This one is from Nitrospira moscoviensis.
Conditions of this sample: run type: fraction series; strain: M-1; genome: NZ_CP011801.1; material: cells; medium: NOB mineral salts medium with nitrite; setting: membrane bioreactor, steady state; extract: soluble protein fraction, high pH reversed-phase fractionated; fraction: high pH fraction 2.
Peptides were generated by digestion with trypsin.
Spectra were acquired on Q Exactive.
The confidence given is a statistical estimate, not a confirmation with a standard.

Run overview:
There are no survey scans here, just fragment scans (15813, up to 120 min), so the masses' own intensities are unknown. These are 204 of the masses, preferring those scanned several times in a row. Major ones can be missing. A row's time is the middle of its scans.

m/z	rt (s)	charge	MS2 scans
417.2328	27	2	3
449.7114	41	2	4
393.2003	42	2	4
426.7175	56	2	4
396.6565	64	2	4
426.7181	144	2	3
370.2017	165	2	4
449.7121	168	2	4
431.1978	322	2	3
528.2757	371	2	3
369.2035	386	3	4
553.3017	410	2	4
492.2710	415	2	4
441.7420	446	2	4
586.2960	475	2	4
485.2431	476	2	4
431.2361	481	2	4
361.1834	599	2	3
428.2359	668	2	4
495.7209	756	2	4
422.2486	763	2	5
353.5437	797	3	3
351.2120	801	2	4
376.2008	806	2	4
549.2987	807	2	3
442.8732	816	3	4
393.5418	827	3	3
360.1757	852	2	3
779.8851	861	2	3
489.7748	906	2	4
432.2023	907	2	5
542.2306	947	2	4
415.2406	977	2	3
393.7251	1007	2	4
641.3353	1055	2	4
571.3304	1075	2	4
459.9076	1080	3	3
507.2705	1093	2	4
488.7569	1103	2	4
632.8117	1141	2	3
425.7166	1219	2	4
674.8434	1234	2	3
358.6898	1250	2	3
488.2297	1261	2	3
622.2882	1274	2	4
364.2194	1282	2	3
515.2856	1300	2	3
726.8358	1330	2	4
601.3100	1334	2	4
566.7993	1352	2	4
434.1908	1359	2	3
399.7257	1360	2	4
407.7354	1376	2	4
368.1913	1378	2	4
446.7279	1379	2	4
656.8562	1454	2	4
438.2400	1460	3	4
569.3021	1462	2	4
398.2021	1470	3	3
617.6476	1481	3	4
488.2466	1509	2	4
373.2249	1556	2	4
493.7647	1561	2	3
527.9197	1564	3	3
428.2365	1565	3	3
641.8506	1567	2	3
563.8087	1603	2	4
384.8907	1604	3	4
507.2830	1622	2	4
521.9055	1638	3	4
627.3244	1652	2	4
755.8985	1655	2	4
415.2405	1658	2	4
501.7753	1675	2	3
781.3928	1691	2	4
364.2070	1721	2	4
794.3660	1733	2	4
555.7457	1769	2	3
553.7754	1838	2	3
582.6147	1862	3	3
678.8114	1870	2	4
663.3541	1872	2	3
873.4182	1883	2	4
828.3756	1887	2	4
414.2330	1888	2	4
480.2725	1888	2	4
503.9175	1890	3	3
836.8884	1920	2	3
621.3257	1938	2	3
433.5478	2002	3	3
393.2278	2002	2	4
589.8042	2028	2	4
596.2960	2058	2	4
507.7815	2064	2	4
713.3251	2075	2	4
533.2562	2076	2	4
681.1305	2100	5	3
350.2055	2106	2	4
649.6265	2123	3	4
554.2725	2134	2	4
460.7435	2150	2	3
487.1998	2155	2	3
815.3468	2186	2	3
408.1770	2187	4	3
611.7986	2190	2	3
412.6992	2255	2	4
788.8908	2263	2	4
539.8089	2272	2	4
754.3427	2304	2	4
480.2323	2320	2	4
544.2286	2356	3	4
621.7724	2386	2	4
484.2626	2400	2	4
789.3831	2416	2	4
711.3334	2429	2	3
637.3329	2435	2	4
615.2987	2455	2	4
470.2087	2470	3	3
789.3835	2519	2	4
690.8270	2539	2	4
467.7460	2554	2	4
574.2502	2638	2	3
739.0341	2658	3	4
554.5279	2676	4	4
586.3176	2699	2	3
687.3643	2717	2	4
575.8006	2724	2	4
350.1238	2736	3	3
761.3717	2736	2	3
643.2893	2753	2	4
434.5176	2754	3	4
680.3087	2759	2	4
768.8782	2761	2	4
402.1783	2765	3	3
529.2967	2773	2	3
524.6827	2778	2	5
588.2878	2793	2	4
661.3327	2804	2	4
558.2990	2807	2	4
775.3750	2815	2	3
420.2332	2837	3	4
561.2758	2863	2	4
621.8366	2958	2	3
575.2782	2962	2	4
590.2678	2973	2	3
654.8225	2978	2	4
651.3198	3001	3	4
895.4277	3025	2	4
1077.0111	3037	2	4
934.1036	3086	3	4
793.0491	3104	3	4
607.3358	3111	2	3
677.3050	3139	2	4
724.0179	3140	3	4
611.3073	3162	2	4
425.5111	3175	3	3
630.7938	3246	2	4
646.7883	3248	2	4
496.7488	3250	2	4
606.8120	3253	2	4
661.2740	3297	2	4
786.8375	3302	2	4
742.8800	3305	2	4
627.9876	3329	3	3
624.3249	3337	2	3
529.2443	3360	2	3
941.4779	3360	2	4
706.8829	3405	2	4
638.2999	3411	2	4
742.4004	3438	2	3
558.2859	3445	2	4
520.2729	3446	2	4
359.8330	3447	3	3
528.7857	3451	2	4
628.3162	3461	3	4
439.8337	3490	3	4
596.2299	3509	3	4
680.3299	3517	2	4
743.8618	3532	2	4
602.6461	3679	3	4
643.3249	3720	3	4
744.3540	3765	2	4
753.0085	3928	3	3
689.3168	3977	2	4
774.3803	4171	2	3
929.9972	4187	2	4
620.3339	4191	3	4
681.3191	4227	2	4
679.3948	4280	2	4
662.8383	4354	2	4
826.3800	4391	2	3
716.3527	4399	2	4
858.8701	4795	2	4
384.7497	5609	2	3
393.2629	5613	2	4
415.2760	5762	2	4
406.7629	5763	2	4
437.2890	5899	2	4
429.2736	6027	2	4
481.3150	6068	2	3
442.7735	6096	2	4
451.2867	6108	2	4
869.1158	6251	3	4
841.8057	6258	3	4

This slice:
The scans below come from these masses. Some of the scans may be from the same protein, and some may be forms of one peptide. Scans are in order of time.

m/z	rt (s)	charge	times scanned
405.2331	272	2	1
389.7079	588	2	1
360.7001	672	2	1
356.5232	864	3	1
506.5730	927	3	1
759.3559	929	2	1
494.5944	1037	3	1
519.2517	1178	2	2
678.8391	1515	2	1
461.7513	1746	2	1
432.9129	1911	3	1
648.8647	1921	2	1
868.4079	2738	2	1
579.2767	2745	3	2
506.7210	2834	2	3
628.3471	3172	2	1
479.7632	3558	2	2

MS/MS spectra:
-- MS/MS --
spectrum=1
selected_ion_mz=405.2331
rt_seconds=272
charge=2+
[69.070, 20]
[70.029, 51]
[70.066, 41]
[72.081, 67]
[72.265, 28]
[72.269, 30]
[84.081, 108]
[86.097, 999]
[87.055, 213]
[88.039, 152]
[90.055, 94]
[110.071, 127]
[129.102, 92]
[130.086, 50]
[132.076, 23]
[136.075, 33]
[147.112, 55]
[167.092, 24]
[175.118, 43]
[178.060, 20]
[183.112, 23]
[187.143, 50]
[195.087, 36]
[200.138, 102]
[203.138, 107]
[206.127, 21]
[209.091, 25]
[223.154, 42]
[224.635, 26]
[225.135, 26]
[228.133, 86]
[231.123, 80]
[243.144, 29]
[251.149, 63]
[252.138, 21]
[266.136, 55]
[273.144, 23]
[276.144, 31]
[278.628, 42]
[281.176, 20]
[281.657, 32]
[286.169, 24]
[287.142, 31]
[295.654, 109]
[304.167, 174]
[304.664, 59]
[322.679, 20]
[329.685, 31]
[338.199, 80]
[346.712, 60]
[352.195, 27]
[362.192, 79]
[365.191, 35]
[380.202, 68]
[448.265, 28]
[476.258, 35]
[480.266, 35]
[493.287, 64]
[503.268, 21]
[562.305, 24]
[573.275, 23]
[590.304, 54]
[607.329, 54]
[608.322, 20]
Sequences that fit: {"NKHINLA": "90%"}
Protein: Orotate phosphoribosyltransferase (Modular protein) (NITMOv2_4558, A0A0K2GK03)
Matched peaks: L/I immonium 86.097; a1 87.055; b5^2 304.167; H immonium 110.071; b5-NH3^2 295.654; K-NH3 immonium 84.081; y2 203.138; internal IN-CO 200.138; y1 90.055; internal IN 228.133; b3-H2O 362.192; b3 380.202; b4 493.287; internal HI 251.149; b5 607.329; b5-NH3 590.304; internal HI-CO 223.154; internal HIN 365.191; b4-NH3 476.258; b2 243.144; b6-NH3^2 352.195; b2-H2O 225.135

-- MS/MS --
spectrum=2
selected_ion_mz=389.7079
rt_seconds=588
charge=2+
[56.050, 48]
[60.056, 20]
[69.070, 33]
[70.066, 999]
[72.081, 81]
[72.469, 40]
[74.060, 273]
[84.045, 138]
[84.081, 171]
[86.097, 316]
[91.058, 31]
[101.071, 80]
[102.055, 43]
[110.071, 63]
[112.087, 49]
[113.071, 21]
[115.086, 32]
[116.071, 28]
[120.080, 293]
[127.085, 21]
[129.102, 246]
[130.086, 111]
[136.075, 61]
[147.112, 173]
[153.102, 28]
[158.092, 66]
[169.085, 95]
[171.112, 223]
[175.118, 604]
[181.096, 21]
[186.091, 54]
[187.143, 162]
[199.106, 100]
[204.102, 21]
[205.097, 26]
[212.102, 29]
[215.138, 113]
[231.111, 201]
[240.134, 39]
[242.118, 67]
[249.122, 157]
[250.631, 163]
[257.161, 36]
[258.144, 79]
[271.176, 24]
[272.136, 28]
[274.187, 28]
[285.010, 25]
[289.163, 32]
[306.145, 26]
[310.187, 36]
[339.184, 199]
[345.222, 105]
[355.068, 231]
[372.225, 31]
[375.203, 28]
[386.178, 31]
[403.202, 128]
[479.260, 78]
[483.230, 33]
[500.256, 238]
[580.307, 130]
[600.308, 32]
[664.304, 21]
Sequences that fit: {"TPTGFQK": "98%"}
Protein: Uncharacterized protein (NITMOv2_3123, A0A0K2GFZ0)
Matched peaks: P immonium 70.066; F immonium 120.080; a1 74.060; y1-H2O 129.102; a2 171.112; y6^2 339.184; y1 147.112; K-NH3 immonium 84.081; Q-NH3 immonium 84.045; y5 580.307; y1-NH3 130.086; b2 199.106; Q immonium 101.071; y2-NH3 258.144; y4 479.260; y4^2 240.134; y2-H2O 257.161; internal TGF 306.145; b2-H2O 181.096

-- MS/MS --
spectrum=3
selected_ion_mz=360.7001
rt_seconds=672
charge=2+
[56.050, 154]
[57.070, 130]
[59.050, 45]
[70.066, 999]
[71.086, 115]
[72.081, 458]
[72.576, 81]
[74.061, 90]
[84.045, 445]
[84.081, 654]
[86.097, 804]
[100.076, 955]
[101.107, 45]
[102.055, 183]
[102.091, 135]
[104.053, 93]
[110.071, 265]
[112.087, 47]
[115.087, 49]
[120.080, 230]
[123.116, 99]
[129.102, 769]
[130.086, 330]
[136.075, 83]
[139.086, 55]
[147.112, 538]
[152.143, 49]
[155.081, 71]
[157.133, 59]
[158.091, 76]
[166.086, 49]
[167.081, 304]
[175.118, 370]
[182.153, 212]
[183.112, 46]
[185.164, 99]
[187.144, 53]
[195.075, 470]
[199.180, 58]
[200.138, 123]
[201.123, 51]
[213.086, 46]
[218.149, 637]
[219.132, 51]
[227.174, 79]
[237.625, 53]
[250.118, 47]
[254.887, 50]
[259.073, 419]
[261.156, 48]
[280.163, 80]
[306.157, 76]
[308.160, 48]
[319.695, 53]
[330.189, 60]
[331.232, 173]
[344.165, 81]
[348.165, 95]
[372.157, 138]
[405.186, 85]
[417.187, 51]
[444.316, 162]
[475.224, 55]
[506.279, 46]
Sequences that fit: unassigned

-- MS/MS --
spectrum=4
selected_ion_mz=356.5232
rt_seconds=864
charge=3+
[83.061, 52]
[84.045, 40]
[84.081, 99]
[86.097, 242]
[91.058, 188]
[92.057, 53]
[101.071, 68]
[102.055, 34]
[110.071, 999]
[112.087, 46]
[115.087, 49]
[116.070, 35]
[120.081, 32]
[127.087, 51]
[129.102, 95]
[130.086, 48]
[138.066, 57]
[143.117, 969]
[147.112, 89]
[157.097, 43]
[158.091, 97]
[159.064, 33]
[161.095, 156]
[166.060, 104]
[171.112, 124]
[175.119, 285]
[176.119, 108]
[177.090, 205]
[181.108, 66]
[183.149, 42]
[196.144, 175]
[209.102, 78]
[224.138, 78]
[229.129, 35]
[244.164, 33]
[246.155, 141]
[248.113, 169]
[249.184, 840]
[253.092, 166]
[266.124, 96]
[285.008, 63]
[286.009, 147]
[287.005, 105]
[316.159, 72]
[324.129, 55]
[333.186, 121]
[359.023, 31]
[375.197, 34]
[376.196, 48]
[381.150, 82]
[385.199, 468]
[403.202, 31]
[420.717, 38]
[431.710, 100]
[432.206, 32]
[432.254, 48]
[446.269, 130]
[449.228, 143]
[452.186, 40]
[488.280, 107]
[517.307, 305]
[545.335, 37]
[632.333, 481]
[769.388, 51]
Sequences that fit: {"AVGAHDALSAR": "99%"}
Protein: Phosphoenolpyruvate mutase (pepM, A0A0K2G853)
Matched peaks: H immonium 110.071; a2 143.117; y6 632.333; y7^2 385.199; y5 517.307; y1 175.119; L/I immonium 86.097; internal HD 253.092; y9^2 449.228; y2 246.155; y4 446.269; b2 171.112; y3 333.186; y1-NH3 158.091; internal GAH 266.124; internal VG-CO 129.102; internal GAHD 381.150; internal AH 209.102; y3-NH3 316.159; internal AH-CO 181.108; internal AHD 324.129; y7 769.388; y7-H2O^2 376.196; R-NH3 immonium 112.087; internal VG 157.097; y8^2 420.717; y2-NH3 229.129

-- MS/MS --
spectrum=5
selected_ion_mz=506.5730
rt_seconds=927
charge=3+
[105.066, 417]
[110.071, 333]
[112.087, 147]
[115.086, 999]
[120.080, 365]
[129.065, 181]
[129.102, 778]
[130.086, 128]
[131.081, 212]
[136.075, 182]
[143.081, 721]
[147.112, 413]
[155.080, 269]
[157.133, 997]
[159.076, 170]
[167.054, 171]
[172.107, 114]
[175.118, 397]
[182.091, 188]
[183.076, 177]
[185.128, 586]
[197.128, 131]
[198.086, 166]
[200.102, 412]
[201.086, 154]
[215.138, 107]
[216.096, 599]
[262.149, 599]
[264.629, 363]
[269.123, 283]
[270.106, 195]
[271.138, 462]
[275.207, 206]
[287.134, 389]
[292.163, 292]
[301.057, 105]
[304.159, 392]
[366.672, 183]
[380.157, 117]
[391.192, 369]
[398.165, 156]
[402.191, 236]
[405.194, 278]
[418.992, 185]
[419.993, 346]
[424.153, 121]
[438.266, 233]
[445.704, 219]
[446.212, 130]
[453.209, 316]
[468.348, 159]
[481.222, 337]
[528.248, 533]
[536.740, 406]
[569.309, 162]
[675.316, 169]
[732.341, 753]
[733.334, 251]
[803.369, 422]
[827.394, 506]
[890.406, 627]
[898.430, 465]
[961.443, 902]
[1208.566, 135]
Sequences that fit: {"AAQASQASAGFHESR": "99%"}
Protein: Phosphoenolpyruvate mutase (pepM, A0A0K2G853)
Matched peaks: a2 115.086; y9 961.443; y6 732.341; b2 143.081; y8 890.406; internal SQ 216.096; y2 262.149; y4 528.248; b3 271.138; y7 803.369; internal AQ 200.102; y10-NH3^2 536.740; y1 175.118; internal QAS 287.134; y3 391.192; F immonium 120.080; y4^2 264.629; y9^2 481.222; H immonium 110.071; internal QAS-H2O 269.123; y7^2 402.191; y8^2 445.704; internal AS-CO 131.081; y6^2 366.672; internal AG 129.065; internal AS 159.076; y5 675.316; internal SQ-H2O 198.086; R-NH3 immonium 112.087; internal AQ-CO 172.107
Probable second peptide in the scan: LAEEMYKK/2 at m/z 506.26, with y1 147.112; b2 185.128; y2 275.207; y3 438.266; y4 569.309; y6 827.394; y7 898.430

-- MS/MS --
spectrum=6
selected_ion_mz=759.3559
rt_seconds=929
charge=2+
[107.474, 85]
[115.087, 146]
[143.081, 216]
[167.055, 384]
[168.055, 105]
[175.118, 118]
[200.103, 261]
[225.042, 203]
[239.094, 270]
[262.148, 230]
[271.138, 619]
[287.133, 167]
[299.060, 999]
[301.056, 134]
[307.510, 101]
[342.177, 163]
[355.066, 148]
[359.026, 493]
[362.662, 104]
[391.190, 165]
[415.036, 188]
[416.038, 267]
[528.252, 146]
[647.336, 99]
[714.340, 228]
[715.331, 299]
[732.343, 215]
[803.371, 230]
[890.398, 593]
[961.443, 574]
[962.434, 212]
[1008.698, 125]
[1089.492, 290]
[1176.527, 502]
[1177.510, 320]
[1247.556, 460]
Same neutral mass as scan 5, at another charge and at about the same time. The peaks in common include scan 5's y1, y2, y3, y4, y6, y7, y8 and y9.
Sequences that fit: {"AAQASQASAGFHESR": "99%"}
Protein: Phosphoenolpyruvate mutase (pepM, A0A0K2G853)
Matched peaks: b3 271.138; y8 890.398; y9 961.443; y11 1176.527; y12 1247.556; b8 715.331; y10 1089.492; internal AQ 200.103; y2 262.148; y7 803.371; y6-H2O 714.340; b2 143.081; y6 732.343; internal QAS 287.133; y3 391.190; b4 342.177; y4 528.252; a2 115.087; y1 175.118

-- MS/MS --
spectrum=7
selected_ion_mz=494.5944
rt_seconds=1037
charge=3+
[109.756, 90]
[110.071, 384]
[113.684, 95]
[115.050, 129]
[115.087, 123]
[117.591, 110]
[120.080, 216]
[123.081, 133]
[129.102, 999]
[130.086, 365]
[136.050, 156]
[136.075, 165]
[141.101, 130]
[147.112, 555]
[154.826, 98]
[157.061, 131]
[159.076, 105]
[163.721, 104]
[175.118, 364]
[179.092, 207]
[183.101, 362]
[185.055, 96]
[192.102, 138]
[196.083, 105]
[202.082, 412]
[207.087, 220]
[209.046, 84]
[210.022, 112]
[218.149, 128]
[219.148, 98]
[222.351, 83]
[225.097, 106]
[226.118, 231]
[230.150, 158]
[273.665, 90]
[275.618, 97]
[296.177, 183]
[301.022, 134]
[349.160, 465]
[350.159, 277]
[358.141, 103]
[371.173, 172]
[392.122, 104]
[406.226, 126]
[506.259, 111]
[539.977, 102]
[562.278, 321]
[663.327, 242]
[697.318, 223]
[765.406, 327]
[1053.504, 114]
Sequences that fit: no reliable match

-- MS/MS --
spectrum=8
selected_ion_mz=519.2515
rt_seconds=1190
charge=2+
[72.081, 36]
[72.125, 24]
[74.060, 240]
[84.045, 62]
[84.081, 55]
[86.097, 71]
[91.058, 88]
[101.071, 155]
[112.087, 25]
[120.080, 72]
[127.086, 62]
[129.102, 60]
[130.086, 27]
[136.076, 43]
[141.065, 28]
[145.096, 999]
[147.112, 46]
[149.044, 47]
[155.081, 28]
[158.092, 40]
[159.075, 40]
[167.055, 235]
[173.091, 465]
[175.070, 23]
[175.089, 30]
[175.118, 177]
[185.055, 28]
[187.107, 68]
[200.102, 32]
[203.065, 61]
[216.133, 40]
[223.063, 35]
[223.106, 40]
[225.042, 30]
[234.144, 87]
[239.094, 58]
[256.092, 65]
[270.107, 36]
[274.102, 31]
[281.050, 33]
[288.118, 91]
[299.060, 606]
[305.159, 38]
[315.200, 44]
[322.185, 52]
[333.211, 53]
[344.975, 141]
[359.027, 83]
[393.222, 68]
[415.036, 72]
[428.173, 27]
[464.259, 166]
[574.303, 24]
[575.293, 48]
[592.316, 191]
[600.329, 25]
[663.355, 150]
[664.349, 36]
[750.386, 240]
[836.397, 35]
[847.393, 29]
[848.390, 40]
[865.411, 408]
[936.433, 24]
Sequences that fit: {"TADSAQAAFR": "99%"}
Protein: Response regulator (NITMOv2_1124, A0A0K2G9E1)
Matched peaks: a2 145.096; b2 173.091; y8 865.411; y7 750.386; a1 74.060; y5 592.316; y1 175.118; y4 464.259; Q immonium 101.071; y6 663.355; b3 288.118; F immonium 120.080; y3 393.222; internal ADS-H2O 256.092; Q-NH3 immonium 84.045; internal DS 203.065; y2 322.185; y5-NH3 575.293; y1-NH3 158.092; y8-NH3 848.390; internal SA 159.075; y2-NH3 305.159; b3-H2O 270.107; internal AQ 200.102; internal ADS 274.102; internal DS-H2O 185.055; internal SA-H2O 141.065; b2-H2O 155.081; b5-H2O 428.173; R-NH3 immonium 112.087; internal DS-CO 175.070

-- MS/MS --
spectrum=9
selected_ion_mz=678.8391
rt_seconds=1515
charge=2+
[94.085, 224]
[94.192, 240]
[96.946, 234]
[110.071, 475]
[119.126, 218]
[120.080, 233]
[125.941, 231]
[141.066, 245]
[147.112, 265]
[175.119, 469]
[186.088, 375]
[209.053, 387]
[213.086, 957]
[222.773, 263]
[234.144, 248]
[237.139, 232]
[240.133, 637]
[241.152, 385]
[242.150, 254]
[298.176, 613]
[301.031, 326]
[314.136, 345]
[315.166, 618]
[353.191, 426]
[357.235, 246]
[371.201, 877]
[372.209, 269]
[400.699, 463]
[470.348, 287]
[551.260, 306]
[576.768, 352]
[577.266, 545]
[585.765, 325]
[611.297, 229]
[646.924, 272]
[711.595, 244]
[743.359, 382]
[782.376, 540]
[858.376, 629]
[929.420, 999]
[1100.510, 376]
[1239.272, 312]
Sequences that fit: {"GSLGLADESGVHSK": "90%"}
Protein: Uncharacterized protein (NITMOv2_1109, A0A0K2G9C6)
Matched peaks: y9 929.420; y3 371.201; b3-H2O 240.133; b4 315.166; H immonium 110.071; y3-H2O 353.191; b8 743.359; y1 147.112; internal GLA 242.150; y2 234.144

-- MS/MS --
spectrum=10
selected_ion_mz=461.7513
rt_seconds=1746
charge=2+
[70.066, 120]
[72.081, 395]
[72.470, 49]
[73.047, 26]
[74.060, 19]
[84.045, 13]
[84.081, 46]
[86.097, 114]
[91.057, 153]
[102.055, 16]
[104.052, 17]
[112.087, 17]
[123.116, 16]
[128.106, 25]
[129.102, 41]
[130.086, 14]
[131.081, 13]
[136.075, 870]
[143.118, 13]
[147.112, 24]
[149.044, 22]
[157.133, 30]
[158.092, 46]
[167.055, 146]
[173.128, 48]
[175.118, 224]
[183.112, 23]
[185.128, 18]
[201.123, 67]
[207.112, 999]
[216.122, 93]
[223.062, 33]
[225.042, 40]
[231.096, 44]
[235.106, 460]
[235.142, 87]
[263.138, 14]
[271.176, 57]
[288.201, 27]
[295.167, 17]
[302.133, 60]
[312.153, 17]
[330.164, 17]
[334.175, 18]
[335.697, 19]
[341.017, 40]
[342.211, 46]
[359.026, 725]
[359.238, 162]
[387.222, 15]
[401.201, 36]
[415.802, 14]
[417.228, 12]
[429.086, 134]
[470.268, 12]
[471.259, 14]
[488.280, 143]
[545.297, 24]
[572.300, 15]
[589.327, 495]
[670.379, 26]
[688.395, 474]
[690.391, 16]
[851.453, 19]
Sequences that fit: {"AYVTEAIR": "99%"}
Protein: hydroxymethylpyrimidine kinase (thiD, A0A0K2G988)
Matched peaks: a2 207.112; Y immonium 136.075; y5 589.327; y6 688.395; b2 235.106; V immonium 72.081; y1 175.118; y3 359.238; y4 488.280; L/I immonium 86.097; internal YV-CO 235.142; internal VT 201.123; internal TEA 302.133; y2-NH3 271.176; internal VT-CO 173.128; y3-NH3 342.211; y1-NH3 158.092; internal TE 231.096; internal VTEA 401.201; internal AI-CO 157.133; y2 288.201; y6-H2O 670.379; internal VT-H2O 183.112; y7 851.453; y6-H2O^2 335.697; T immonium 74.060; internal AI 185.128; b3 334.175; R-NH3 immonium 112.087; internal VTE-H2O 312.153; internal VTE 330.164; y5^2 295.167; E immonium 102.055; y5-NH3 572.300; internal YV 263.138; E-H2O immonium 84.045; y4-H2O 470.268; y7-H2O^2 417.228

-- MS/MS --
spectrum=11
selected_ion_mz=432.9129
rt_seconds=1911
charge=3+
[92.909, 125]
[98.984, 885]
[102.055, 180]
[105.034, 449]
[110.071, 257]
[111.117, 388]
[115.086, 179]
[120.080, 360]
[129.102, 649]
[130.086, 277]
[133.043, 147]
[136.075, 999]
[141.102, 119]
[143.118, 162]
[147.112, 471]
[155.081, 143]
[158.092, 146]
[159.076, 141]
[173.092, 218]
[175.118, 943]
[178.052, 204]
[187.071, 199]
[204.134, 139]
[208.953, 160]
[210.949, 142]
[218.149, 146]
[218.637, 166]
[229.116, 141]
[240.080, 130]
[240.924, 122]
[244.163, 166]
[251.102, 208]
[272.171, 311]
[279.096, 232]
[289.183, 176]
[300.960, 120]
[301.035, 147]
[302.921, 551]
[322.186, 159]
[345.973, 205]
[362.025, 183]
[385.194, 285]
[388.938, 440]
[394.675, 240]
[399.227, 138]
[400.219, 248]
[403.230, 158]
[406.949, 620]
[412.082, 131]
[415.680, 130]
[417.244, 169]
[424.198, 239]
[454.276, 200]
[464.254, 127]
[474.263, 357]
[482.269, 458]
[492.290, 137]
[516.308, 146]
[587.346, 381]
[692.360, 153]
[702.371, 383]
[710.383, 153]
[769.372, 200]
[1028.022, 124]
Sequences that fit: {"ERPVLDAVQAAK": "99%"}
Protein: hydroxymethylpyrimidine kinase (thiD, A0A0K2G988)
Matched peaks: y1-H2O 129.102; y1 147.112; b4 482.269; y7 702.371; y6 587.346; y1-NH3 130.086; y4-NH3 400.219; a4 454.276; a1 102.055; y3 289.183; y4 417.244; b6-H2O 692.360; b6 710.383; y2 218.149; y5 516.308; y8-H2O^2 399.227; b4-H2O 464.254

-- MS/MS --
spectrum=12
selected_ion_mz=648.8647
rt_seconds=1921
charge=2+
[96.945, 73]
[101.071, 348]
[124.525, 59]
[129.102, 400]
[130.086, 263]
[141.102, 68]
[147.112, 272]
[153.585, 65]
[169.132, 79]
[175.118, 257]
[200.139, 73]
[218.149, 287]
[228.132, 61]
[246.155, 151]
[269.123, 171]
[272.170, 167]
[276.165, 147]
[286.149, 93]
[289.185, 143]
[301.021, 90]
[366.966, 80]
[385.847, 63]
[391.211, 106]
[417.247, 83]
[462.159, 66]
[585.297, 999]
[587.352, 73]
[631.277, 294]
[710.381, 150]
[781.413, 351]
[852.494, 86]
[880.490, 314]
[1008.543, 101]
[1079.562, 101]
Same neutral mass as scan 11, at another charge and at about the same time. Recurring here: scan 11's b6, y1, y2, y3, y4 and y6.
Sequences that fit: {"ERPVLDAVQAAK": "99%"}
Protein: hydroxymethylpyrimidine kinase (thiD, A0A0K2G988)
Matched peaks: y1-H2O 129.102; b7 781.413; Q immonium 101.071; b8 880.490; y2 218.149; y1 147.112; y1-NH3 130.086; b2-NH3 269.123; b6 710.381; y3 289.185; b7^2 391.211; b9 1008.543; b2 286.149; a8 852.494; y4 417.247; y6 587.352; y2-H2O 200.139

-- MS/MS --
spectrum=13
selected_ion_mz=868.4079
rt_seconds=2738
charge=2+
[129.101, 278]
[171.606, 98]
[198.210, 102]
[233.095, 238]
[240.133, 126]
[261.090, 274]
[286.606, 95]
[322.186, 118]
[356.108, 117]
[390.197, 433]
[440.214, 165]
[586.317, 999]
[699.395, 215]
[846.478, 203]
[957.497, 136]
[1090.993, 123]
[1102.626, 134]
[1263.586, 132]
Sequences that fit: {"MEEDEKQFLPVGGEK": "90%"}
Protein: Phosphoenolpyruvate mutase (pepM, A0A0K2G853)
Matched peaks: y6 586.317; y4 390.197; y1-H2O 129.101; b2 261.090; a2 233.095; y7 699.395; y8 846.478; internal PVGGE 440.214; y9-NH3 957.497; y10 1102.626

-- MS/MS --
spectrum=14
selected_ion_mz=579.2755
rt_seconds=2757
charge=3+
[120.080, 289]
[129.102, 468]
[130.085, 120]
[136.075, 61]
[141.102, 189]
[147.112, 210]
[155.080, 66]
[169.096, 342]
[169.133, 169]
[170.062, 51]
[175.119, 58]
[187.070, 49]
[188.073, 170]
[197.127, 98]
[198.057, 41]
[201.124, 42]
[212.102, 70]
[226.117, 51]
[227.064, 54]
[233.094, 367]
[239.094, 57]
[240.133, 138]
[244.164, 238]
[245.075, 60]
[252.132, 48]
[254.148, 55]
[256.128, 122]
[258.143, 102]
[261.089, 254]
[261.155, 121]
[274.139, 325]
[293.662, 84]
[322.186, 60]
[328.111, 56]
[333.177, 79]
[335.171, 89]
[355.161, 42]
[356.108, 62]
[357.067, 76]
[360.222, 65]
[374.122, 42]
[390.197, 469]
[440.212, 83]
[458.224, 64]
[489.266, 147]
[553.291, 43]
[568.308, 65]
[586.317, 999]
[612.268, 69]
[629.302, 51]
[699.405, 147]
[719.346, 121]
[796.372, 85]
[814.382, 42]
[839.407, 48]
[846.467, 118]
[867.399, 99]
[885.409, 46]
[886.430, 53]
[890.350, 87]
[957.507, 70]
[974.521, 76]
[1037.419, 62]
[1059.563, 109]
Same neutral mass as scan 13, at another charge and at about the same time. The peaks in common include that scan's b2, y4, y6, y7 and y8.
Sequences that fit: {"MEEDEKQFLPVGGEK": "99%"}
Protein: Phosphoenolpyruvate mutase (pepM, A0A0K2G853)
Matched peaks: y6 586.317; y4 390.197; y1-H2O 129.102; a2 233.094; F immonium 120.080; b2 261.089; y1 147.112; internal PV-CO 169.133; y7 699.405; y5 489.266; y1-NH3 130.085; y8 846.467; y2-H2O 258.143; internal PV 197.127; b7 890.350; y6^2 293.662; internal PVGGE 440.212; y3 333.177; y9 974.521; y9-NH3 957.507; y6-H2O 568.308; b8 1037.419; internal ED 245.075; internal PVG 254.148; internal ED-H2O 227.064; internal GE 187.070

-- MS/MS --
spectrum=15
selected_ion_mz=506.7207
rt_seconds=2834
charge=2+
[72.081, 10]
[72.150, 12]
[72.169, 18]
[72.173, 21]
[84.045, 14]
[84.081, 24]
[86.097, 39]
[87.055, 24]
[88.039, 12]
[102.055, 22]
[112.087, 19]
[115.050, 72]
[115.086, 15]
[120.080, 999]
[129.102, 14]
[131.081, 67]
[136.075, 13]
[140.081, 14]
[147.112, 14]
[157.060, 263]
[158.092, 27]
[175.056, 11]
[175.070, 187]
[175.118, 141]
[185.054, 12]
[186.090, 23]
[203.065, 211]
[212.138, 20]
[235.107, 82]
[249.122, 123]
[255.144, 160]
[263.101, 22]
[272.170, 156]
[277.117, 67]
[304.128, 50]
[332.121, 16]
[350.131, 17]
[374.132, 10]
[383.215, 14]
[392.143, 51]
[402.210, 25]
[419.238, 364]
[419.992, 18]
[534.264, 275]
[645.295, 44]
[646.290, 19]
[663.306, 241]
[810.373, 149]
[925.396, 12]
Sequences that fit: {"SDFEDFPR": "99%"}
Protein: Putative Universal stress protein (NITMOv2_1043, A0A0K2G9E5)
Matched peaks: F immonium 120.080; y3 419.238; y4 534.264; y5 663.306; b2 203.065; a2 175.070; y2-NH3 255.144; y2 272.170; y6 810.373; y1 175.118; internal FE-CO 249.122; internal DF-CO 235.107; internal FE 277.117; internal DFE 392.143; y5-H2O 645.295; y1-NH3 158.092; y3-NH3 402.210; internal DF 263.101; E immonium 102.055; R-NH3 immonium 112.087; b3 350.131; b3-H2O 332.121; E-H2O immonium 84.045; b2-H2O 185.054; y7 925.396; D immonium 88.039; internal DFE-H2O 374.132

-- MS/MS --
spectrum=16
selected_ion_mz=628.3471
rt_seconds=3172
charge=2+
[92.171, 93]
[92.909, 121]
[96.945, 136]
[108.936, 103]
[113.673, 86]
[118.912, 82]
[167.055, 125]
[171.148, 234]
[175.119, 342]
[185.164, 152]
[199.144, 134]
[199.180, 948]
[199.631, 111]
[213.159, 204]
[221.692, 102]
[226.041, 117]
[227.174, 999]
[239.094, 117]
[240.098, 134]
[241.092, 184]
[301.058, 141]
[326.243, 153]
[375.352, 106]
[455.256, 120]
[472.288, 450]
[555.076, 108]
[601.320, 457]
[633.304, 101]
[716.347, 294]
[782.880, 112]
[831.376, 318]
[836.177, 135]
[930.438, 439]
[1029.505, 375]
Sequences that fit: {"ILVVDDEPSIR": "99%"}
Protein: Putative transcriptional regulator ycf27 (NITMOv2_0301, A0A0K2G794)
Matched peaks: b2 227.174; a2 199.180; y5 601.320; y4 472.288; y8 930.438; y9 1029.505; y1 175.119; y7 831.376; y6 716.347; internal VV-CO 171.148; internal LV 213.159; b3 326.243; internal LV-CO 185.164; internal VV 199.144; y4-NH3 455.256

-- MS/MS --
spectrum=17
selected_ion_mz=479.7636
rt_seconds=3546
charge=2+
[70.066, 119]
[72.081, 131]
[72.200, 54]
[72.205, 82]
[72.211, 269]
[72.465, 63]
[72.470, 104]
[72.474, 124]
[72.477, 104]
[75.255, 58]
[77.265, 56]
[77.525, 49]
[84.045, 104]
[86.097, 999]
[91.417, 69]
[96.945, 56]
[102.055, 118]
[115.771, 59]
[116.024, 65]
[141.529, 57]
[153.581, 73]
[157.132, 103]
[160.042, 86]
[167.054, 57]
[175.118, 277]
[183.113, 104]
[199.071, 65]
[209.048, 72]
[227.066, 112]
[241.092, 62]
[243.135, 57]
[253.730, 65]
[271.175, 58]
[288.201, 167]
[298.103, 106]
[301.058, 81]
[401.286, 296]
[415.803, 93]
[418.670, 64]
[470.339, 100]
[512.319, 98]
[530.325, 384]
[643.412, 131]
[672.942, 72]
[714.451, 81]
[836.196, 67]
Sequences that fit: {"EDALELLR": "99%"}
Protein: alcohol dehydrogenase (adh, A0A0K2GJZ1)
Matched peaks: L/I immonium 86.097; y4 530.325; y3 401.286; y1 175.118; y2 288.201; y5 643.412; a1 102.055; b2-H2O 227.066; b3-H2O 298.103; E-H2O immonium 84.045; y4-H2O 512.319; y6 714.451; y2-NH3 271.175; internal LE 243.135

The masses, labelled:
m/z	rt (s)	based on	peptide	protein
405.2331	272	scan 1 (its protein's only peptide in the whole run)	NKHINLA	Orotate phosphoribosyltransferase (Modular protein) (A0A0K2GK03) (rests on one peptide)
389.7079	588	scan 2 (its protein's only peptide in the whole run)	TPTGFQK	Uncharacterized protein (A0A0K2GFZ0) (rests on one peptide)
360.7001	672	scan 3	unknown	-
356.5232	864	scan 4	AVGAHDALSAR	pepM
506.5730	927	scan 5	AAQASQASAGFHESR	pepM
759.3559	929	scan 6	AAQASQASAGFHESR	pepM
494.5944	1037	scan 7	unknown	-
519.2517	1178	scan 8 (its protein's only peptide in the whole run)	TADSAQAAFR	Response regulator (A0A0K2G9E1) (rests on one peptide)
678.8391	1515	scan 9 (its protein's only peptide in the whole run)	GSLGLADESGVHSK	Uncharacterized protein (A0A0K2G9C6) (rests on one peptide)
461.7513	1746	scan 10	AYVTEAIR	thiD
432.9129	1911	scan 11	ERPVLDAVQAAK	thiD
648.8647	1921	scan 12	ERPVLDAVQAAK	thiD
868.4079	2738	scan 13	MEEDEKQFLPVGGEK	pepM
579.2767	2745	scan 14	MEEDEKQFLPVGGEK	pepM
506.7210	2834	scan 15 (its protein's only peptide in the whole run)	SDFEDFPR	Putative Universal stress protein (A0A0K2G9E5) (rests on one peptide)
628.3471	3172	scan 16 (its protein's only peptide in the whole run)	ILVVDDEPSIR	Putative transcriptional regulator ycf27 (A0A0K2G794) (rests on one peptide)
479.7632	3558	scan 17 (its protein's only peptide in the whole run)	EDALELLR	adh (rests on one peptide)

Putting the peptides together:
- Scans 4, 5, 6, 13 and 14: 3 peptides of Phosphoenolpyruvate mutase (pepM, A0A0K2G853). These scans cover residues 19-29, 281-295 and 497-511 of its 559 residues.
- Scans 10, 11 and 12: 2 peptides of hydroxymethylpyrimidine kinase (thiD, A0A0K2G988). These scans cover residues 227-246 of its 266 residues.